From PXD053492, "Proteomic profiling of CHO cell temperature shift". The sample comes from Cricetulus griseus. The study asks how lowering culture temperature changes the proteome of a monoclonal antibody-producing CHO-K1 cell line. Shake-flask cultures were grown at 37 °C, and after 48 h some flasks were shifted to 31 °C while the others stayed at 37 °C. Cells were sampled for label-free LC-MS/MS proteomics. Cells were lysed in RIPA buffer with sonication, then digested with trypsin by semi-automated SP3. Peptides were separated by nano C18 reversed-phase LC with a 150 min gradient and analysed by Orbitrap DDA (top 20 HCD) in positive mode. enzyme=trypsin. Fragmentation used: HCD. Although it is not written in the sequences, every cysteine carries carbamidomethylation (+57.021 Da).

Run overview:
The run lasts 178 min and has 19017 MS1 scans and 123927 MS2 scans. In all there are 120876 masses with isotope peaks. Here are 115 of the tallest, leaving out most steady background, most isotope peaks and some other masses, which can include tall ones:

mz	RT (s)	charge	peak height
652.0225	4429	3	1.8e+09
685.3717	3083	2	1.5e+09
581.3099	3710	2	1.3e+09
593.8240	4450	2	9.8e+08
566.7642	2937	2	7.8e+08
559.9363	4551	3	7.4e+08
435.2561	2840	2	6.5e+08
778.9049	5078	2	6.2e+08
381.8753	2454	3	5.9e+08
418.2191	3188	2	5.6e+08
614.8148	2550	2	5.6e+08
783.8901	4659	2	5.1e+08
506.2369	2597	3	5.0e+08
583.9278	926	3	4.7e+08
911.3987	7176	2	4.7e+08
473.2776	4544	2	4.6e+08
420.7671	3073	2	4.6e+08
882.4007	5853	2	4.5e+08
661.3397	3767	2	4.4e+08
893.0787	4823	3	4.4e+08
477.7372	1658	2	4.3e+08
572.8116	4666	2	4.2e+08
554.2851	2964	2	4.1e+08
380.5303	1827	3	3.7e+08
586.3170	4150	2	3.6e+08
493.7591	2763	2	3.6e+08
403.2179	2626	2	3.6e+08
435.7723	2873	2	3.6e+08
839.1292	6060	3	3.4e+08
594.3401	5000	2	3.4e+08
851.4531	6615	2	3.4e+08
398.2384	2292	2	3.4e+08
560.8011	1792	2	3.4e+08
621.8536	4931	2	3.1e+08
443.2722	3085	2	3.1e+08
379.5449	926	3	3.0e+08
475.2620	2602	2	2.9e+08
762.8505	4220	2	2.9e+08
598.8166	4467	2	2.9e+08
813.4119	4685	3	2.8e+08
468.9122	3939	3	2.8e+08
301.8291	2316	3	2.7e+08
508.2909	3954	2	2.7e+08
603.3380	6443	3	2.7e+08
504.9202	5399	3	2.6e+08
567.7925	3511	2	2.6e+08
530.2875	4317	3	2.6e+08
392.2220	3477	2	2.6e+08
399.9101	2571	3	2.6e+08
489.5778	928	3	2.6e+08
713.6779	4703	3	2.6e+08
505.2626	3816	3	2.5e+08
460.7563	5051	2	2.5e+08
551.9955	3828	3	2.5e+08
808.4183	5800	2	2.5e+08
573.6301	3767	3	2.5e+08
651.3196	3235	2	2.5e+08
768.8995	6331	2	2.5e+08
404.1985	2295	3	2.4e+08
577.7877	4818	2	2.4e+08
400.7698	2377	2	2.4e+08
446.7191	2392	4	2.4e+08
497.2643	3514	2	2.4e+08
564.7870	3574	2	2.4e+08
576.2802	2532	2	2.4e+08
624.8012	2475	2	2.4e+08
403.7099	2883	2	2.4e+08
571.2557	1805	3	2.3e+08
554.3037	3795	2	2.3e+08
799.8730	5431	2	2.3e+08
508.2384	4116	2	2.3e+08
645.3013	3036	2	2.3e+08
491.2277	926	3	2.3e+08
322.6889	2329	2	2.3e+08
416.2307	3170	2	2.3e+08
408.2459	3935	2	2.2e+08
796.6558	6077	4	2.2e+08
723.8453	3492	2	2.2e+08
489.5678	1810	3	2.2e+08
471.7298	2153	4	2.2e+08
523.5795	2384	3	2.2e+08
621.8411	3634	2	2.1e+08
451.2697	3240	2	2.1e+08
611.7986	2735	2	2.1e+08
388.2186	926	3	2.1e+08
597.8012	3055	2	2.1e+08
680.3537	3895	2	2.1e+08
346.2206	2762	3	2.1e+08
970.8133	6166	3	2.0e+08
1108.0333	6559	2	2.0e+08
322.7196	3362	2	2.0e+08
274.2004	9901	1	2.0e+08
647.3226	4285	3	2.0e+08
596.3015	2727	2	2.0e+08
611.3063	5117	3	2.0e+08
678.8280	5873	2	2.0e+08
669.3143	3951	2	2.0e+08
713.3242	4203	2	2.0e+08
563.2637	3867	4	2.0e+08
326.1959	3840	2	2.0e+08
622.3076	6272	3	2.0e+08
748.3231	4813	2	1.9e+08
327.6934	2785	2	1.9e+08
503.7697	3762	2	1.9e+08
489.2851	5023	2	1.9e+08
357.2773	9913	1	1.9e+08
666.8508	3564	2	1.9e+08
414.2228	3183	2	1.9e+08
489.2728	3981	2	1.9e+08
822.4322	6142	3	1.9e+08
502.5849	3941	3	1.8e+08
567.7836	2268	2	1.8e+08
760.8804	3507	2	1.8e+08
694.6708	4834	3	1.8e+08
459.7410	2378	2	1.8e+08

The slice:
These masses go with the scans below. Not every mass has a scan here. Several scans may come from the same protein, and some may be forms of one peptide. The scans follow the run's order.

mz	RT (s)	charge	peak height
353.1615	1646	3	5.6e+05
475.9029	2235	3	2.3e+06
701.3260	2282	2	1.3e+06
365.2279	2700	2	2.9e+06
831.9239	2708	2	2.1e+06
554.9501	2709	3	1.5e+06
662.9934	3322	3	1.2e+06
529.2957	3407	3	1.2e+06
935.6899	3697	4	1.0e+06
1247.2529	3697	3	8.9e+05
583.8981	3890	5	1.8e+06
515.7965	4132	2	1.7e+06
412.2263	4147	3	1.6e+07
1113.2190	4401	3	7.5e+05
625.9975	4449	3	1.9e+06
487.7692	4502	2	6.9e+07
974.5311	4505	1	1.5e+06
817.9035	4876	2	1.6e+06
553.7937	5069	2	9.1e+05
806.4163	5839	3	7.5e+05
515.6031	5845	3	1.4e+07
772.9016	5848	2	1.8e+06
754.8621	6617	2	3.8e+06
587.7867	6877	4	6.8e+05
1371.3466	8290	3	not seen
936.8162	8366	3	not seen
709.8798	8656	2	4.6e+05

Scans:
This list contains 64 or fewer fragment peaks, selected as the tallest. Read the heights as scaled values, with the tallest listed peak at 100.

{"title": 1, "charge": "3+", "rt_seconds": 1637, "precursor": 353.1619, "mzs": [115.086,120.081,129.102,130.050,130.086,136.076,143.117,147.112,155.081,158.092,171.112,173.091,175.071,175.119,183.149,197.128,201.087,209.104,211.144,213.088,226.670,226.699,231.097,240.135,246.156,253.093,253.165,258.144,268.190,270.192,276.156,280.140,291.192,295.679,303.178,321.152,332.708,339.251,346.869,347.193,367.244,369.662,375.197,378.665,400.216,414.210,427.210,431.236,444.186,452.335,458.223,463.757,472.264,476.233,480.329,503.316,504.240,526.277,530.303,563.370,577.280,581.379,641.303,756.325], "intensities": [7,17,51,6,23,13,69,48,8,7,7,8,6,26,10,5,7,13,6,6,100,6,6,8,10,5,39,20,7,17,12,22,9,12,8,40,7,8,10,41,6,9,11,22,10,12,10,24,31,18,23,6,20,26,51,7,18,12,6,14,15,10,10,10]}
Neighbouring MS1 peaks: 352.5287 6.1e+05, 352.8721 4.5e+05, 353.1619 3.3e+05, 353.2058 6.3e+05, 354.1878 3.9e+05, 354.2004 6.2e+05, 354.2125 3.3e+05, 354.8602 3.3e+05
Peptide candidates:
1. GIMDHEEAR | 99%
Assigned peaks: {"a2": 143.117, "y5 2+": 321.152, "y7 2+": 444.186, "y1": 175.119, "y6 2+": 378.665, "y4": 504.240, "y3": 375.197, "y5": 641.303, "y2": 246.156, "y6": 756.325, "y6-H2O 2+": 369.662, "y1-NH3": 158.092, "b2": 171.112}

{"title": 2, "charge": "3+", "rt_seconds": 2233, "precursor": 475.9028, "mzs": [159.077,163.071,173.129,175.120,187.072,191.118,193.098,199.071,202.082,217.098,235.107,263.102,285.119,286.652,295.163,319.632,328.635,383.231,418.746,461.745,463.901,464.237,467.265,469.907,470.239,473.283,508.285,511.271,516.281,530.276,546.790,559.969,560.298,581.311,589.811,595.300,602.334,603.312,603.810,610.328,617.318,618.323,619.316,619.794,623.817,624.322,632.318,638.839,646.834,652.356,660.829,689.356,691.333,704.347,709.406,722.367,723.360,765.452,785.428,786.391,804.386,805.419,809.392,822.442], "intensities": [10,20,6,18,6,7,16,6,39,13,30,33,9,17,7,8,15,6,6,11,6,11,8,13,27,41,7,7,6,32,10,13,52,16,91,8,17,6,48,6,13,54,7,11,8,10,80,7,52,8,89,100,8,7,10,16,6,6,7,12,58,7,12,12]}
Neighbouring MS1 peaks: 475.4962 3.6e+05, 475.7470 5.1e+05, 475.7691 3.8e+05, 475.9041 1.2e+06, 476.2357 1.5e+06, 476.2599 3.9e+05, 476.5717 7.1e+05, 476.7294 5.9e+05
Peptide candidates: none found

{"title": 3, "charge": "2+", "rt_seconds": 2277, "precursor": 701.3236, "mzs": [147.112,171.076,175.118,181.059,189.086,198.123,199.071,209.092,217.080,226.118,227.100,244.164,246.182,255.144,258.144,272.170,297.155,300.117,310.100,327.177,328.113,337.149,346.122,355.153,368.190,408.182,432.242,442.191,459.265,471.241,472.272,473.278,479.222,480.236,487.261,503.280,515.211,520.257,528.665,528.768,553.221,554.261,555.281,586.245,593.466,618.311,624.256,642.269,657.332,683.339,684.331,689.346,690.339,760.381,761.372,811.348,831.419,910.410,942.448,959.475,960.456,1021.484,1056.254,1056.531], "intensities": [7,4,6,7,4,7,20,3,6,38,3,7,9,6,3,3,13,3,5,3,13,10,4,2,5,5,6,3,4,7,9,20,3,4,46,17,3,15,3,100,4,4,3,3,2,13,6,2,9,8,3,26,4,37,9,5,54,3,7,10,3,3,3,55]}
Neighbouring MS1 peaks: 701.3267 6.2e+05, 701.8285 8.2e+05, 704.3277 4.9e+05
Peptide candidates:
1. ESEPQAAADAGEVK | 99%
Assigned peaks: {"y11 2+": 528.768, "y11": 1056.531, "y9": 831.419, "int. PQ": 226.118, "y8": 760.381, "y7": 689.346, "b2-H2O": 199.071, "y5": 503.280, "y11-NH3 2+": 520.257, "y6": 618.311, "int. PQA": 297.155, "b3-H2O": 328.113, "y10": 959.475, "y2": 246.182, "y10-H2O 2+": 471.241, "int. PQ-CO": 198.123, "y10-NH3": 942.448, "y1": 147.112, "b6-H2O": 624.256, "b2": 217.080, "y4": 432.242, "int. PQAA": 368.190, "b5-H2O": 553.221, "b3": 346.122, "a2": 189.086, "y10 2+": 480.236, "int. SEPQ": 442.191, "int. EP": 227.100, "int. EP-H2O": 209.092, "b6": 642.269}

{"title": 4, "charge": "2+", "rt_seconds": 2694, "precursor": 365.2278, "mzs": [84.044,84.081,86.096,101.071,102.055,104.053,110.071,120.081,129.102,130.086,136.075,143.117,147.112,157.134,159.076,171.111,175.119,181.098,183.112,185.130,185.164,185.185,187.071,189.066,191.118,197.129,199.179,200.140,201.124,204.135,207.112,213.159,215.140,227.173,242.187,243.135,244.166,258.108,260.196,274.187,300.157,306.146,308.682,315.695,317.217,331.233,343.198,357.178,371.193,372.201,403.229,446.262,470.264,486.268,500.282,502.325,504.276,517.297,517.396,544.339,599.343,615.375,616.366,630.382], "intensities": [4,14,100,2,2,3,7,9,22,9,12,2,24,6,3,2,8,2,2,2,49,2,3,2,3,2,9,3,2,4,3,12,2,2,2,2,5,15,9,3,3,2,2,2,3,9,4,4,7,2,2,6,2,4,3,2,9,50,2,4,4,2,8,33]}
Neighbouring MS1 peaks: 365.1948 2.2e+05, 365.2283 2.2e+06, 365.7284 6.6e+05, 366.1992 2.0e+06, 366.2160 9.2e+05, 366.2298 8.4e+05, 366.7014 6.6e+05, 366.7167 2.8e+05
Peptide candidates:
1. VLADALK | 99%
Assigned peaks: {"imm(L/I)": 86.096, "y5": 517.297, "a2": 185.164, "y6": 630.382, "y1": 147.112, "y1-H2O": 129.102, "int. ADA": 258.108, "imm(K-NH3)": 84.081, "b2": 213.159, "y3": 331.233, "y1-NH3": 130.086, "y2": 260.196, "int. LADA": 371.193, "y4": 446.262, "int. LAD": 300.157, "int. AD-CO": 159.076, "int. AD": 187.071, "y6 2+": 315.695, "b5": 470.264, "y2-H2O": 242.187}

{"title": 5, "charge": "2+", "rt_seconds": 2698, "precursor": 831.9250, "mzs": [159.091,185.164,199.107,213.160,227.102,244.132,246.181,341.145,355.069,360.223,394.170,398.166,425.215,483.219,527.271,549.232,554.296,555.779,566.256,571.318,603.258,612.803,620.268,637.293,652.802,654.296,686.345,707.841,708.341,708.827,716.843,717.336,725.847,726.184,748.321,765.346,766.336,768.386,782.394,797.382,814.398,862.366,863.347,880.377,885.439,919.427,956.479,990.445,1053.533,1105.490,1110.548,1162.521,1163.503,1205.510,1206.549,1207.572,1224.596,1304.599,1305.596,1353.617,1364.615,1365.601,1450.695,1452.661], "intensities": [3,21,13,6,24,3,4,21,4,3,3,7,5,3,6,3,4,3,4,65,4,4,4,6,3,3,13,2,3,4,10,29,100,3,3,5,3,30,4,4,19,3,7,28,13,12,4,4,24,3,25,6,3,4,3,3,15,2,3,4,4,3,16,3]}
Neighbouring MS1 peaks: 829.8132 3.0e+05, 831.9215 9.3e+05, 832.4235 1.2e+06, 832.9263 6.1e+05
Peptide candidates:
1. VIPENGPAAQDPNNVK | 99%
Assigned peaks: {"y14 2+": 725.847, "y5": 571.318, "y14-NH3 2+": 717.336, "y11": 1110.548, "y10": 1053.533, "int. PE": 227.102, "a2": 185.164, "int. PEN": 341.145, "y7": 814.398, "y14": 1450.695, "y12": 1224.596, "y6": 686.345, "int. PE-CO": 199.107, "y8": 885.439, "y14-H2O 2+": 716.843, "int. PENG": 398.166, "b2": 213.160, "y10 2+": 527.271, "int. PNNV": 425.215, "y5-NH3": 554.296, "y7-NH3": 797.382, "y12 2+": 612.803, "y9": 956.479, "int. PENGPA": 566.256, "y15 2+": 782.394, "y2": 246.181, "int. PAAQD": 483.219, "y12-NH3": 1207.572, "y11 2+": 555.779, "y3": 360.223}

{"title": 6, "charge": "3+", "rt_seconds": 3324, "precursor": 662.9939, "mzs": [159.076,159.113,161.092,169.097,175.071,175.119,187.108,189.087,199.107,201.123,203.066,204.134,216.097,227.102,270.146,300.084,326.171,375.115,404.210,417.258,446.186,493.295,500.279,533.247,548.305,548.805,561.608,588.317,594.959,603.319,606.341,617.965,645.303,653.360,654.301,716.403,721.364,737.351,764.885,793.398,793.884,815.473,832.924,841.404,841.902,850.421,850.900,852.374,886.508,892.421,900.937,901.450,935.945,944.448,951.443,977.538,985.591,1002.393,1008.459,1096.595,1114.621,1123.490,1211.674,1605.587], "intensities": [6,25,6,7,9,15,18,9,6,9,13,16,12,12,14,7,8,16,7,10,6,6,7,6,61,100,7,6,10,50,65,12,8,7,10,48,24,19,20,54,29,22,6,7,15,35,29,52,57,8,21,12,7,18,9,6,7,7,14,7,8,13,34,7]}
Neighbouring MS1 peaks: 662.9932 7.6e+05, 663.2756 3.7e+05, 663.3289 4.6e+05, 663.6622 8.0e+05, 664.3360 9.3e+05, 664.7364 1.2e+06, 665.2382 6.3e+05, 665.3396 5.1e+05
Peptide candidates:
1. VSTNGSDDPEVAVLGENKR | 99%
Assigned peaks: {"y10-H2O 2+": 548.805, "y11 2+": 606.341, "y8": 886.508, "y15 2+": 793.398, "y5": 603.319, "y6": 716.403, "y16 2+": 850.421, "y11": 1211.674, "a2": 159.113, "y13 2+": 721.364, "y7": 815.473, "y17 2+": 900.937, "y14 2+": 764.885, "y18 2+": 944.448, "b2": 187.108, "int. GSDD": 375.115, "y1": 175.119, "y16-NH3 2+": 841.902, "b3-H2O": 270.146, "int. SD": 203.066, "int. TN": 216.097, "int. PE": 227.102, "y3": 417.258, "int. ST": 189.087, "int. SD-CO": 175.071, "y10": 1114.621, "y17-NH3 2+": 892.421, "int. PEV": 326.171, "b2-H2O": 169.097, "y9": 985.591, "y18-NH3 2+": 935.945, "y16-H2O 2+": 841.404, "b10": 1002.393, "y10-H2O": 1096.595, "int. ST-CO": 161.092, "int. PE-CO": 199.107, "y9 2+": 493.295}

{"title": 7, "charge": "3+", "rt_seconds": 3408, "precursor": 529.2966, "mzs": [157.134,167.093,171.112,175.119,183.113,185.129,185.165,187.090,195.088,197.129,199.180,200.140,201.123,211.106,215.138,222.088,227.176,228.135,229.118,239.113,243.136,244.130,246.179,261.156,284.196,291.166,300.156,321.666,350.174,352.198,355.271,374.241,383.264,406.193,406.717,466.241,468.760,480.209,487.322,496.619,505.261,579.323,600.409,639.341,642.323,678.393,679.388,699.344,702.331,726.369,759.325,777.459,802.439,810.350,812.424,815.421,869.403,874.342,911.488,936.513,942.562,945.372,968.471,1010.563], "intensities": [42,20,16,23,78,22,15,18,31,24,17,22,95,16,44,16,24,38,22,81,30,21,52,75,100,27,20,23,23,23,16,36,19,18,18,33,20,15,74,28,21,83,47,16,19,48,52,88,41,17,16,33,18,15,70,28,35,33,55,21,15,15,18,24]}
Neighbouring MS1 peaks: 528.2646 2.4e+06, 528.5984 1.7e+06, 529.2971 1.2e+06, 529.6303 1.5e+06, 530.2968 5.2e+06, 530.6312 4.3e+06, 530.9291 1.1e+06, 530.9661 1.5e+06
Peptide candidates:
1. EVDTAKENVILINK | 90%
Assigned peaks: {"a2": 201.123, "y2": 261.156, "y4": 487.322, "y12 2+": 679.388, "y5": 600.409, "y3": 374.241, "b8-H2O": 869.403, "b2": 229.118, "y2-NH3": 244.130, "b9-H2O": 968.471, "b2-H2O": 211.106, "y8": 942.562}

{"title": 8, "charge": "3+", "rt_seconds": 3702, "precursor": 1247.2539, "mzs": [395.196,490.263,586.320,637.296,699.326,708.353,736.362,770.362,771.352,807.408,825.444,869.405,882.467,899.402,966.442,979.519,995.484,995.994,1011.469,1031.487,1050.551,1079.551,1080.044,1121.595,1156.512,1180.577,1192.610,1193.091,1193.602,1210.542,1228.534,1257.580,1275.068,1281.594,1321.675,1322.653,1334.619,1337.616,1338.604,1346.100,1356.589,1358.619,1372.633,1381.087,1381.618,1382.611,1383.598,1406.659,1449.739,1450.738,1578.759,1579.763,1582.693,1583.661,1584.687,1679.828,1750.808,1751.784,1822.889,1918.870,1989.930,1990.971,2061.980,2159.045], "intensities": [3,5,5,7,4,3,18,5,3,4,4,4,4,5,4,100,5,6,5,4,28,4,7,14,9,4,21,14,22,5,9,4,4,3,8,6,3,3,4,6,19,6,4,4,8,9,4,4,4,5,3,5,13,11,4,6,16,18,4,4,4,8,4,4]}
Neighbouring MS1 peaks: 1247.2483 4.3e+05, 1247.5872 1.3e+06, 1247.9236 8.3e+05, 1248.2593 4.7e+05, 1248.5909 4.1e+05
Peptide candidates:
1. AEPEKSEGAAEEQPEPAPAAATEQEAAAPGPAAGGEVPK | 99%
Assigned peaks: {"y11": 979.519, "y12": 1050.551, "b13": 1356.589, "y13": 1121.595, "b15": 1582.693, "b12": 1228.534, "y15": 1321.675, "y24 2+ 13C": 1080.044, "y22 2+ 13C": 995.994, "y18": 1679.828, "b9": 899.402, "y17 13C": 1579.763, "y11 2+": 490.263, "b12-H2O": 1210.542, "y16 13C": 1450.738, "y22 2+": 995.484, "y6": 586.320, "b28-NH3 2+": 1372.633, "y24 2+": 1079.551, "y9": 825.444, "y16": 1449.739, "y10": 882.467, "b19": 1918.870, "b20": 1989.930, "b7": 771.352, "y17": 1578.759}

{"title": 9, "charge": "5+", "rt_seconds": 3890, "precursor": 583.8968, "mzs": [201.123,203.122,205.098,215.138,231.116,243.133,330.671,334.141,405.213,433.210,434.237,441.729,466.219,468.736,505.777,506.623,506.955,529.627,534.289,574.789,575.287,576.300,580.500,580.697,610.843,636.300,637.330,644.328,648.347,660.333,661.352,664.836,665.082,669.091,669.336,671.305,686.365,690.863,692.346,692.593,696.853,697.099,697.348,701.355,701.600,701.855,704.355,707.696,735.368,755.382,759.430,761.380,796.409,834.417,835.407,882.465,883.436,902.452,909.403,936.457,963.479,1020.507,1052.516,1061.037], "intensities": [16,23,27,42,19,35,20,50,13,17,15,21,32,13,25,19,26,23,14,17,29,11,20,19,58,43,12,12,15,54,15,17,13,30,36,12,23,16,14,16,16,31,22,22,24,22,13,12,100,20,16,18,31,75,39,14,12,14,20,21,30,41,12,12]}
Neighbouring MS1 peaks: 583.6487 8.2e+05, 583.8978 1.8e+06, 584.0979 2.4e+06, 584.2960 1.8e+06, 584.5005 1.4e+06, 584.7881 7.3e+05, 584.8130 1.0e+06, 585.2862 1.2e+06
Peptide candidates:
1. IETWHKPDLGTQENVHKLEPETWK | 90%
Assigned peaks: {"y5": 660.333, "a2": 215.138, "b2": 243.133, "y5 2+": 330.671, "p-NH3 5+": 580.500, "y12 2+": 755.382, "p-NH3 5+ 13C": 580.697, "y11 2+": 690.863, "y3": 434.237, "y7": 902.452, "y18 3+": 707.696, "y18 2+": 1061.037, "y18-NH3 2+": 1052.516}

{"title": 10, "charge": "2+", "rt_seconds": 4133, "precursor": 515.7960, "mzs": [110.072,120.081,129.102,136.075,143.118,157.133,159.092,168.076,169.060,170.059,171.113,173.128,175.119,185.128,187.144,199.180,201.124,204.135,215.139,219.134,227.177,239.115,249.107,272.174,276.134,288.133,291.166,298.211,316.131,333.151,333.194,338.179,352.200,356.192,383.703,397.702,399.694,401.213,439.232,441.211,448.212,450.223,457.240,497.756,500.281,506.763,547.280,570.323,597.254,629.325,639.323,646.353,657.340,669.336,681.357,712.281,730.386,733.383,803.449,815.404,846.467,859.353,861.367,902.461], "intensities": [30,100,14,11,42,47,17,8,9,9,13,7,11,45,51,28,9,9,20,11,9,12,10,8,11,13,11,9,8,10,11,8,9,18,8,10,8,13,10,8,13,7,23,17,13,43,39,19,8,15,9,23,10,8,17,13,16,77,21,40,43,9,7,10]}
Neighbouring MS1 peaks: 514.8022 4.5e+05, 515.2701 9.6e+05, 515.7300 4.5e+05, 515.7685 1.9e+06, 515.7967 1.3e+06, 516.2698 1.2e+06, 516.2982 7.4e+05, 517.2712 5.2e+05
Peptide candidates:
1. ALLSVVDSAR | 99%
Assigned peaks: {"y7": 733.383, "a2": 157.133, "b2": 185.128, "y8": 846.467, "y5": 547.280, "y6": 646.353, "y6-NH3": 629.325, "y4": 448.212, "y3": 333.194, "y1": 175.119, "b3": 298.211}

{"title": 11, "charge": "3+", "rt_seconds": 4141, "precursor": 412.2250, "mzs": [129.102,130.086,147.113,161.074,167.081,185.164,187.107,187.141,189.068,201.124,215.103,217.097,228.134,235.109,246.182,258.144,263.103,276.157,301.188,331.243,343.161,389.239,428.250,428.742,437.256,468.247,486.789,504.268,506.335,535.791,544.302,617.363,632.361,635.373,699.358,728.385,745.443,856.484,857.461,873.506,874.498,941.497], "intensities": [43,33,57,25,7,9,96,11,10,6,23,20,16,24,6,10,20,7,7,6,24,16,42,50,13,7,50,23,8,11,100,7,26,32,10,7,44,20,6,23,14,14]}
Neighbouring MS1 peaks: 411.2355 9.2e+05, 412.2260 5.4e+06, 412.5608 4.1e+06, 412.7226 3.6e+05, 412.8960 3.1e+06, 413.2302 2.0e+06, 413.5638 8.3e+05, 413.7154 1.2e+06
Peptide candidates:
1. FDVQLKDLEK | 99%
Assigned peaks: {"y9 2+": 544.302, "int. DV-CO": 187.107, "y1": 147.113, "y7-NH3 2+": 428.742, "y8 2+": 486.789, "y6": 745.443, "y1-H2O": 129.102, "y7-H2O 2+": 428.250, "y1-NH3": 130.086, "y5": 632.361, "a2": 235.109, "int. DVQ": 343.161, "y4": 504.268, "int. DV": 215.103, "y7": 873.506, "y7-NH3": 856.484, "b2": 263.103, "int. VQ": 228.134, "y3": 389.239, "b8-H2O": 941.497, "y7 2+": 437.256, "y9-NH3 2+": 535.791, "y2-H2O": 258.144, "y2": 276.157}

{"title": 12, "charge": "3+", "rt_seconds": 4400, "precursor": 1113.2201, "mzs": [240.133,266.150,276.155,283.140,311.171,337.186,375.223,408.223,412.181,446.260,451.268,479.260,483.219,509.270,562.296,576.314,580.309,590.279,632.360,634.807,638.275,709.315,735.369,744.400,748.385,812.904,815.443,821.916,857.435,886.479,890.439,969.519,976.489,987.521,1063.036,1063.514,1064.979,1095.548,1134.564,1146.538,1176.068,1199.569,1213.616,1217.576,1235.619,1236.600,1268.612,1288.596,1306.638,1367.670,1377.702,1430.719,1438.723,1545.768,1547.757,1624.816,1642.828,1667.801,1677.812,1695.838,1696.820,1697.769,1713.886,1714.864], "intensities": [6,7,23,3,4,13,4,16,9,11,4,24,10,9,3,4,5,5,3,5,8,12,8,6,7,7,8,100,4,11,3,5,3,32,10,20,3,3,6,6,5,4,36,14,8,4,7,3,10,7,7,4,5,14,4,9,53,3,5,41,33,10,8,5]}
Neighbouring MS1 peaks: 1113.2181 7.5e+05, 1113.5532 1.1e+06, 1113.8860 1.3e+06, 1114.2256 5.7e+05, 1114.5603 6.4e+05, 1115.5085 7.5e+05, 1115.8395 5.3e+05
Peptide candidates:
1. APAPAAPPAAATPEPQGEAPPAAATASSEQSVAVKE | 98%
Assigned peaks: {"y17 2+": 821.916, "y17": 1642.828, "b19": 1695.838, "b14": 1213.616, "y18-NH3": 1696.820, "b12": 987.521, "b6": 479.260, "y2": 276.155, "y10": 1063.514, "b5": 408.223, "y16": 1545.768, "y25-H2O 2+": 1217.576, "b4": 337.186, "y4": 446.260, "b11": 886.479, "y13": 1306.638, "y22 2+": 1063.036, "int. PQGEA": 483.219, "int. EPQG": 412.181, "b18": 1624.816, "int. PPAAAT": 509.270, "y18": 1713.886, "int. PEPQGE": 638.275, "b10": 815.443, "y12": 1235.619, "y14": 1377.702, "y17-H2O 2+": 812.904, "int. PAP": 266.150, "y11": 1134.564, "b9": 744.400, "b3": 240.133, "b16": 1438.723, "b19-H2O": 1677.812, "y24 2+": 1176.068, "b12-H2O": 969.519, "int. APAA": 311.171, "y3": 375.223, "y18 2+": 857.435, "b7": 576.314, "a6": 451.268, "y15-H2O": 1430.719, "int. PQG": 283.140, "y6": 632.360, "y9": 976.489}

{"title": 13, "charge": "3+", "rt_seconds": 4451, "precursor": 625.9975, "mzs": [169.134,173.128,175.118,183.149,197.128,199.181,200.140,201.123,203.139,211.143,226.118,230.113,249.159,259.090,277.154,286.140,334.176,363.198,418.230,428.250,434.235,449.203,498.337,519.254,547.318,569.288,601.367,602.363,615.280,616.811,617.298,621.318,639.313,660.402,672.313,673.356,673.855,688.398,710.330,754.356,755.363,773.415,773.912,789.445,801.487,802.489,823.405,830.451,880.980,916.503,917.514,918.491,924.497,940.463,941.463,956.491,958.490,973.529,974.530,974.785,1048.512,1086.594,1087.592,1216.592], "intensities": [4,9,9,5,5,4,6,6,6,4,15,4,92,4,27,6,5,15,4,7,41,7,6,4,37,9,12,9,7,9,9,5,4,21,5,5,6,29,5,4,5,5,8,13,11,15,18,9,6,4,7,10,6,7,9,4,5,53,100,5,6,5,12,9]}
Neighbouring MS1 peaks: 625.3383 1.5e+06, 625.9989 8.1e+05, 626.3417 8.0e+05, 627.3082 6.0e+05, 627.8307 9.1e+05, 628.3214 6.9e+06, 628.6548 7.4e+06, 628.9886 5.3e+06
Peptide candidates:
1. LKTQMLDQEELLASTR | 99%
Assigned peaks: {"y4": 434.235, "y5": 547.318, "y6": 660.402, "y3": 363.198, "y7": 789.445, "y8": 918.491, "y1": 175.118, "b10": 1216.592}
Looks chimeric with: YLGDLSGGQVLK (2+), giving b2 277.154, b3 334.176, b4 449.203, y6 601.367, y7 688.398, y9 916.503, y10 973.529

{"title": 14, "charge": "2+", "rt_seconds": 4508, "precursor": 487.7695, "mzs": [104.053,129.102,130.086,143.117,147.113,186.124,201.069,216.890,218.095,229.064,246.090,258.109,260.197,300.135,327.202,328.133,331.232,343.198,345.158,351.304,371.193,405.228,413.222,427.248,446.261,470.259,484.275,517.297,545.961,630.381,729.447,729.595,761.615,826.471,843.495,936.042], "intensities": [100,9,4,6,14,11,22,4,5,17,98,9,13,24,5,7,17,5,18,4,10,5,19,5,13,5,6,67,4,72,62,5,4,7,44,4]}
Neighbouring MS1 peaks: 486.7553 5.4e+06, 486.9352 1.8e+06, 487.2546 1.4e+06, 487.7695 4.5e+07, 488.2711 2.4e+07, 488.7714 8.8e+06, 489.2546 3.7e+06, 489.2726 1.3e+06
Against scan 4, the neutral mass is about 245.08 Da heavier. Recurring here: scan 4's y1, y2, y3, y4, y5 and y6.
Peptide candidates:
1. MNVLADALK | 99%
Assigned peaks: {"imm(M)": 104.053, "b2": 246.090, "y6": 630.381, "y5": 517.297, "y7": 729.447, "y8": 843.495, "b3": 345.158, "y3": 331.232, "b2-NH3": 229.064, "y1": 147.113, "y2": 260.197, "y4": 446.261, "int. LADA": 371.193, "y1-H2O": 129.102, "int. ADA": 258.109, "b3-NH3": 328.133, "y8-NH3": 826.471, "a2": 218.095, "int. NVL": 327.202, "y1-NH3": 130.086}

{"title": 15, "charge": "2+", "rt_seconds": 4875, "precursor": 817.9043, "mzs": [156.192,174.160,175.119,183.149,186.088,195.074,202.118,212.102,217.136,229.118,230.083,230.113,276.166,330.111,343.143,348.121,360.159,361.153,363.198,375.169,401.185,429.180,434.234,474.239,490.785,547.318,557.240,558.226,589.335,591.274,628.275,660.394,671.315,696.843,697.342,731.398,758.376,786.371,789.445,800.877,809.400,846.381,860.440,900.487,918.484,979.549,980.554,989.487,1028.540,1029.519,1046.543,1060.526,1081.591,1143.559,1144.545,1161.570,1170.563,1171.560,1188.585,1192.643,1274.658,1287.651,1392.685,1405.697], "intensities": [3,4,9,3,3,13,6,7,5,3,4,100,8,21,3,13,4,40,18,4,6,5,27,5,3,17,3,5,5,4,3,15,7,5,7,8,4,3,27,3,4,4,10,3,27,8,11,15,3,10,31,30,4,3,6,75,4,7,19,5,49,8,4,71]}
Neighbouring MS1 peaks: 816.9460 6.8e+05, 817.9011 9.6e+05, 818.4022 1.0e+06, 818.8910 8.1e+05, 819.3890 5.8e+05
Against scan 13, the neutral mass is about 241.18 Da lighter. Shared peaks include that scan's y1, y3, y4, y5, y7 and y8.
Peptide candidates:
1. TQMLDQEELLASTR | 99%
Assigned peaks: {"b2": 230.113, "y10": 1161.570, "y12": 1405.697, "y11": 1274.658, "b3": 361.153, "y9": 1046.543, "y8": 918.484, "y7": 789.445, "y4": 434.234, "y3": 363.198, "y5": 547.318, "y9-NH3": 1029.519, "y1": 175.119, "y2": 276.166, "b2-H2O": 212.102, "y10-NH3": 1144.545, "a2": 202.118, "b4": 474.239, "int. MLD": 360.159, "y13-H2O 2+": 758.376, "b3-H2O": 343.143, "y9-H2O": 1028.540, "y10-H2O": 1143.559, "int. LD": 229.118}
Looks chimeric with: EAM[Oxidation]VQAEEAAAEITR (2+), giving b3 348.121, y7 731.398, y8 860.440, y9 989.487, y10 1060.526, y11 1188.585, y12 1287.651

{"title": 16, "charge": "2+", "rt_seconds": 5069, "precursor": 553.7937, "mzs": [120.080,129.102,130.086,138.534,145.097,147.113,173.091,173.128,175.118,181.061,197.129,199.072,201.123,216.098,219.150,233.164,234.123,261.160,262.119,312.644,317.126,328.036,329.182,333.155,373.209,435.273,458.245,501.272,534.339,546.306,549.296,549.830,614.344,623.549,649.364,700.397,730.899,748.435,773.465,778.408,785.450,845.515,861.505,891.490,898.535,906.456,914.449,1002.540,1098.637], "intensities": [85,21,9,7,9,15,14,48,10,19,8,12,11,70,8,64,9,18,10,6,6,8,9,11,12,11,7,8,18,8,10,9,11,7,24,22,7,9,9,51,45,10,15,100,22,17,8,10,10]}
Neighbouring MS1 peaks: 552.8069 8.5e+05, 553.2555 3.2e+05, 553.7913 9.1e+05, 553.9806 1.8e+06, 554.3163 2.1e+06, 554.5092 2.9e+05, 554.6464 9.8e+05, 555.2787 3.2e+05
Peptide candidates:
1. SQLEDVFLR | 99%
Assigned peaks: {"y7": 891.490, "imm(F)": 120.080, "b2": 216.098, "int. FL-CO": 233.164, "y6": 778.408, "y5": 649.364, "y4": 534.339, "int. FL": 261.160, "b2-NH3": 199.072, "y3": 435.273, "y1": 175.118, "b3": 329.182, "y8-H2O 2+": 501.272, "b8-H2O": 914.449}

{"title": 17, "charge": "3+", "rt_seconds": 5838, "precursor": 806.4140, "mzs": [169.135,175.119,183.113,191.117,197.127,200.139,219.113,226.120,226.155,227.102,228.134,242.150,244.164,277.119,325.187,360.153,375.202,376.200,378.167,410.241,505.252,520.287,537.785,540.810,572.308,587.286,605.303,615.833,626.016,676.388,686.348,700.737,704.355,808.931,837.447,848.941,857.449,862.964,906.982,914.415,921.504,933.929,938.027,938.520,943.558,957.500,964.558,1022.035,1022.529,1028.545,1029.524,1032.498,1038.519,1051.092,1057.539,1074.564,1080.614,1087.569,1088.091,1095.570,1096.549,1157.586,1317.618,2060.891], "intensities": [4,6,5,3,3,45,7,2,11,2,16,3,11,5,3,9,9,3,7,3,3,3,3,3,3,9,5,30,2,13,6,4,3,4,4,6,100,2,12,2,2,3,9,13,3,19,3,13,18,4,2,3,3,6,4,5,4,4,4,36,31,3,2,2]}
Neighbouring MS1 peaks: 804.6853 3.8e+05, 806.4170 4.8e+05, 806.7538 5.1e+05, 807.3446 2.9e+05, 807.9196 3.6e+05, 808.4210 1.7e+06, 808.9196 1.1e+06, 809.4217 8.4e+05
Peptide candidates:
1. NIFETVPVTADGVPVSDRPFTR | 99%
Assigned peaks: {"y16 2+": 857.449, "a2": 200.139, "y20 2+": 1095.570, "y11 2+": 615.833, "y18 2+": 957.500, "y19 2+ 13C": 1022.529, "b2": 228.134, "y19 2+": 1022.035, "y5": 676.388, "y17 2+": 906.982, "int. FET-H2O": 360.153, "b3": 375.202, "b5-H2O": 587.286, "int. FET": 378.167, "b6-H2O": 686.348, "y1": 175.119, "y16-NH3 2+": 848.941, "int. FE": 277.119, "y9": 1074.564, "int. VP-CO": 169.135, "y9-NH3": 1057.539, "y15 2+": 808.931, "b6": 704.355, "y9 2+": 537.785, "y4": 520.287, "int. VP": 197.127}

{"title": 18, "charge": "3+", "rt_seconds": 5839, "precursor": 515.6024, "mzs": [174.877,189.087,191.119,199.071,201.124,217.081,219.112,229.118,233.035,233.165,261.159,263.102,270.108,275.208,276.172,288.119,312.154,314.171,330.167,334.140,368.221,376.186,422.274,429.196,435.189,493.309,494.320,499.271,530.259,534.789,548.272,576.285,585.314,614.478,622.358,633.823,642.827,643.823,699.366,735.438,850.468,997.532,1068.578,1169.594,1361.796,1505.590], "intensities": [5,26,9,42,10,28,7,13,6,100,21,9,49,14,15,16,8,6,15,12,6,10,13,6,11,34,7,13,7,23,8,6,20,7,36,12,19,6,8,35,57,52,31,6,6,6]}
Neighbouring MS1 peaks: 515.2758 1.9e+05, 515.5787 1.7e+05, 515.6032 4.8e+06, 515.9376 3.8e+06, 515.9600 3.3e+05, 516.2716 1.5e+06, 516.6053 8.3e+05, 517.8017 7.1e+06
Peptide candidates:
1. FLDTAFDLEAFKK | 99%
Assigned peaks: {"a2": 233.165, "y7": 850.468, "y8": 997.532, "int. DTA-H2O": 270.108, "int. DT-H2O": 199.071, "y5": 622.358, "y6": 735.438, "y4": 493.309, "y9": 1068.578, "int. DT": 217.081, "int. DT-CO": 189.087, "y9 2+": 534.789, "b2": 261.159, "y10 2+": 585.314, "y11 2+": 642.827, "int. DTA": 288.119, "int. FK": 276.172, "int. LDT": 330.167, "y2": 275.208, "int. LD": 229.118, "y8 2+": 499.271, "y3": 422.274, "y11-H2O 2+": 633.823, "int. AFD": 334.140, "int. DTAF": 435.189, "int. LD-CO": 201.124, "b3": 376.186, "int. FD": 263.102, "int. AF-CO": 191.119, "int. LDT-H2O": 312.154, "b5": 548.272, "y12 2+": 699.366, "int. AF": 219.112, "b5-H2O": 530.259, "int. DLEA": 429.196, "y6 2+": 368.221, "int. LEA": 314.171}

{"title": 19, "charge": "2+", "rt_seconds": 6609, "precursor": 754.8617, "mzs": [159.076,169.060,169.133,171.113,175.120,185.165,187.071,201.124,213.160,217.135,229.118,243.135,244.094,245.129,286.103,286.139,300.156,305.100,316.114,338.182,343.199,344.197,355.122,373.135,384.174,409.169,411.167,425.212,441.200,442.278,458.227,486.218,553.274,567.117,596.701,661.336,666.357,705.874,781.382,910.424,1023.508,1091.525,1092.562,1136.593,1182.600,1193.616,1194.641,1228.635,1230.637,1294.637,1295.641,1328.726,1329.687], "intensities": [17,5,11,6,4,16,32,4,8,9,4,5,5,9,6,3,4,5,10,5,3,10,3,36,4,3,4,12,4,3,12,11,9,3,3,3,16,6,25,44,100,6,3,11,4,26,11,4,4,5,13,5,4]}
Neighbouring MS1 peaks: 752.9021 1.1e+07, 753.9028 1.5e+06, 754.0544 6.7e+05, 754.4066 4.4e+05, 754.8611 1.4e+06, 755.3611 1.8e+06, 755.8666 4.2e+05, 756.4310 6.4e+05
Peptide candidates:
1. DAEGILEDLQSYR | 99%
Assigned peaks: {"y8": 1023.508, "y7": 910.424, "b4": 373.135, "b2": 187.071, "y10": 1193.616, "y6": 781.382, "a2": 159.076, "y5": 666.357, "a5": 458.227, "y3": 425.212, "b5": 486.218, "y9": 1136.593, "b3": 316.114, "y4": 553.274, "int. GI": 171.113, "y2": 338.182, "int. LE": 243.135, "b2-H2O": 169.060, "int. EGI": 300.156, "y1": 175.120, "int. DL-CO": 201.124, "int. DL": 229.118, "b4-H2O": 355.122}

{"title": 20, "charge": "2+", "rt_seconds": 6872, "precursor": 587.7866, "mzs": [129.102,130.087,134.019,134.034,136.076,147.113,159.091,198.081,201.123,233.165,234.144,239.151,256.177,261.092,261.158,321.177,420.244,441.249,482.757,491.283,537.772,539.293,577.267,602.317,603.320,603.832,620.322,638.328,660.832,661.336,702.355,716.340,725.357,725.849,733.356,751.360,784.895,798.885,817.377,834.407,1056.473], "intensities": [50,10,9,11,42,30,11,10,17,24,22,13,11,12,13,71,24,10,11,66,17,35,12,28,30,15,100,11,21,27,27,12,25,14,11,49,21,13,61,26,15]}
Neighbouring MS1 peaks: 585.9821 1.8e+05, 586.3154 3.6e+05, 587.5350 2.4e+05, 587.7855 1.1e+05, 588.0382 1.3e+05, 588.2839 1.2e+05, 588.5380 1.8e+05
Peptide candidates: unassigned

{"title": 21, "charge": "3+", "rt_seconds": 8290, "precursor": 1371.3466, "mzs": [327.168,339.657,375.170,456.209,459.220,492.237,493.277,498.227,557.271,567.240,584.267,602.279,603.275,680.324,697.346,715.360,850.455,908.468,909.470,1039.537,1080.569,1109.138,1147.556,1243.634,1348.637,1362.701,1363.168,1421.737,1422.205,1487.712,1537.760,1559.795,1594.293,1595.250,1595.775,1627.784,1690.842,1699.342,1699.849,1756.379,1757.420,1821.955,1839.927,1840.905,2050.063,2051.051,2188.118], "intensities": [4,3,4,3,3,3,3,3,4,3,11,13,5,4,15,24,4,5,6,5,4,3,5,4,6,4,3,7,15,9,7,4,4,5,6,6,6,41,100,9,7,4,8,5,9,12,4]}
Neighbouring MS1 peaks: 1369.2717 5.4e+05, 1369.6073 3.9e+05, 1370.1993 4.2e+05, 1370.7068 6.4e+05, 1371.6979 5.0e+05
Peptide candidates: no reliable match

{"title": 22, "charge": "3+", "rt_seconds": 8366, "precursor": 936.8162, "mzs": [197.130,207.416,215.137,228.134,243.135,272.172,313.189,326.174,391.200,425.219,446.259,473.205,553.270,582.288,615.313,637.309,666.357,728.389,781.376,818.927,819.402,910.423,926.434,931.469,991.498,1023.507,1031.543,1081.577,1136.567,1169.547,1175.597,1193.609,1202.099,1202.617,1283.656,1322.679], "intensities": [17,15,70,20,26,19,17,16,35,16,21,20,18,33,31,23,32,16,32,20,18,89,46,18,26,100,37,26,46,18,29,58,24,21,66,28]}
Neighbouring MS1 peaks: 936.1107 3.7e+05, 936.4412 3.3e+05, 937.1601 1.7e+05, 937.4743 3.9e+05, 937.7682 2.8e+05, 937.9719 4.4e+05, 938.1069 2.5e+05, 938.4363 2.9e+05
Compared with scan 19, the neutral mass is about 1299.72 Da heavier. Recurring here: scan 19's y3, y4, y5, y6, y7, y8 and y10.
Peptide candidates:
1. EIYNQVNVVLKDAEGILEDLQSYR | 90%
Assigned peaks: {"y8": 1023.507, "y7": 910.423, "a2": 215.137, "y22 2+": 1283.656, "y10": 1193.609, "y18 2+": 1031.543, "y6 2+": 391.200, "y5": 666.357, "y6": 781.376, "y10-H2O": 1175.597, "y11": 1322.679, "b2": 243.135, "y14 2+": 818.927, "int. QV": 228.134, "y4": 553.270, "int. VNV": 313.189, "y3": 425.219}

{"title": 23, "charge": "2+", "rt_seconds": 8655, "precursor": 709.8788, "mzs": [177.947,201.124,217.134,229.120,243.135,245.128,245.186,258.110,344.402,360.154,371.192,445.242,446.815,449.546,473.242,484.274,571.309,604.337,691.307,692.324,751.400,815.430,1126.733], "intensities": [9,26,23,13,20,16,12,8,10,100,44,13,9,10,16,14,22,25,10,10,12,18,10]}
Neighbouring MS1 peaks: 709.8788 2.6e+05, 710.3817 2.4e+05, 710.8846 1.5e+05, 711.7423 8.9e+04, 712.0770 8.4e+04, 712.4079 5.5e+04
Peptide candidates:
1. IEQLSPFPFDLL | 98%
Assigned peaks: {"int. PFD": 360.154, "b3": 371.192, "y5": 604.337, "b5": 571.309, "b2": 243.135, "b7": 815.430, "int. PFDL": 473.242, "b4": 484.274, "int. LSPF": 445.242, "y2": 245.186, "y6": 751.400}

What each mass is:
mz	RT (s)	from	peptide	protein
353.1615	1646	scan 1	GIMDHEEAR	Small ribosomal subunit protein uS8 (G3IKE2)
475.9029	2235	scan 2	unassigned	-
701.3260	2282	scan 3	ESEPQAAADAGEVK	Brain abundant, membrane attached signal protein 1 (A0A8C2LTY0)
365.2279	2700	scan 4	VLADALK	Small ribosomal subunit protein uS8 (G3IKE2)
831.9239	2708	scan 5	VIPENGPAAQDPNNVK	2-oxoglutarate dehydrogenase complex component E1 (A0A061IPE2)
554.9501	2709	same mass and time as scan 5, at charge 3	VIPENGPAAQDPNNVK	2-oxoglutarate dehydrogenase complex component E1 (A0A061IPE2)
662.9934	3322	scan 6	VSTNGSDDPEVAVLGENKR	E3 ubiquitin-protein ligase (A0A8C2MMI2)
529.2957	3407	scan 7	EVDTAKENVILINK	Lsg1
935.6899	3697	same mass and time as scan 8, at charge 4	AEPEKSEGAAEEQPEPAPAAATEQEAAAPGPAAGGEVPK	Brain abundant, membrane attached signal protein 1 (A0A8C2LTY0)
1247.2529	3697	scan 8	AEPEKSEGAAEEQPEPAPAAATEQEAAAPGPAAGGEVPK	Brain abundant, membrane attached signal protein 1 (A0A8C2LTY0)
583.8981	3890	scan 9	IETWHKPDLGTQENVHKLEPETWK	Pitpna
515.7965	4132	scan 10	ALLSVVDSAR	Pld3
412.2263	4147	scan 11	FDVQLKDLEK	Small ribosomal subunit protein uS8 (G3IKE2)
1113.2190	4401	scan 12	APAPAAPPAAATPEPQGEAPPAAATASSEQSVAVKE	Brain abundant, membrane attached signal protein 1 (A0A8C2LTY0)
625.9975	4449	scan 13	LKTQMLDQEELLASTR	Kinesin-like protein (A0A061IA72)
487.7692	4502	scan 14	MNVLADALK	Small ribosomal subunit protein uS8 (G3IKE2)
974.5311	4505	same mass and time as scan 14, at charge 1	MNVLADALK	Small ribosomal subunit protein uS8 (G3IKE2)
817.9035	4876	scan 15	TQMLDQEELLASTR	Kinesin-like protein (A0A061IA72)
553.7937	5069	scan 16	SQLEDVFLR	Pld3
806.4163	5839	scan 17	NIFETVPVTADGVPVSDRPFTR	Dip2a
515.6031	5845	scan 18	FLDTAFDLEAFKK	2-oxoglutarate dehydrogenase complex component E1 (A0A061IPE2)
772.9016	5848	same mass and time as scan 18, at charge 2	FLDTAFDLEAFKK	2-oxoglutarate dehydrogenase complex component E1 (A0A061IPE2)
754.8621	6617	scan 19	DAEGILEDLQSYR	CYFIP-related Rac1 interactor B isoform X4 (A0A8C2LHM1)
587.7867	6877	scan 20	unassigned	-
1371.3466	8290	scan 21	unassigned	-
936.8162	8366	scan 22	EIYNQVNVVLKDAEGILEDLQSYR	CYFIP-related Rac1 interactor B isoform X4 (A0A8C2LHM1)
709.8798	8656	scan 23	IEQLSPFPFDLL	2-oxoglutarate dehydrogenase complex component E1 (A0A061IPE2)

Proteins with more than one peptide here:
- Scans 1, 4, 11 and 14: 4 peptides of Small ribosomal subunit protein uS8 (LOC100764272, G3IKE2). These scans cover residues 4-12, 79-88 and 109-117 of its 130 residues.
- Scans 3, 8 and 12: 3 peptides of Brain abundant, membrane attached signal protein 1 (LOC113833947, A0A8C2LTY0). These scans cover residues 39-52, 88-126 and 197-232 of its 232 residues.
- Scans 5, 18 and 23: 3 peptides of 2-oxoglutarate dehydrogenase complex component E1 (H671_1g1694, A0A061IPE2). These scans cover residues 913-928, 959-970 and 1038-1050 of its 1052 residues.
- Scans 10 and 16: 2 peptides of 5'-3' exonuclease PLD3 (Pld3, G3HNQ5). These scans cover residues 308-317 and 456-464 of its 488 residues.
- Scans 13 and 15: 2 peptides of Kinesin-like protein (H671_3g9463, A0A061IA72). These scans cover residues 449-464 of its 970 residues.
- Scans 19 and 22: 2 peptides of CYFIP-related Rac1 interactor B isoform X4 (LOC103162975, A0A8C2LHM1). These scans cover residues 34-57 of its 324 residues.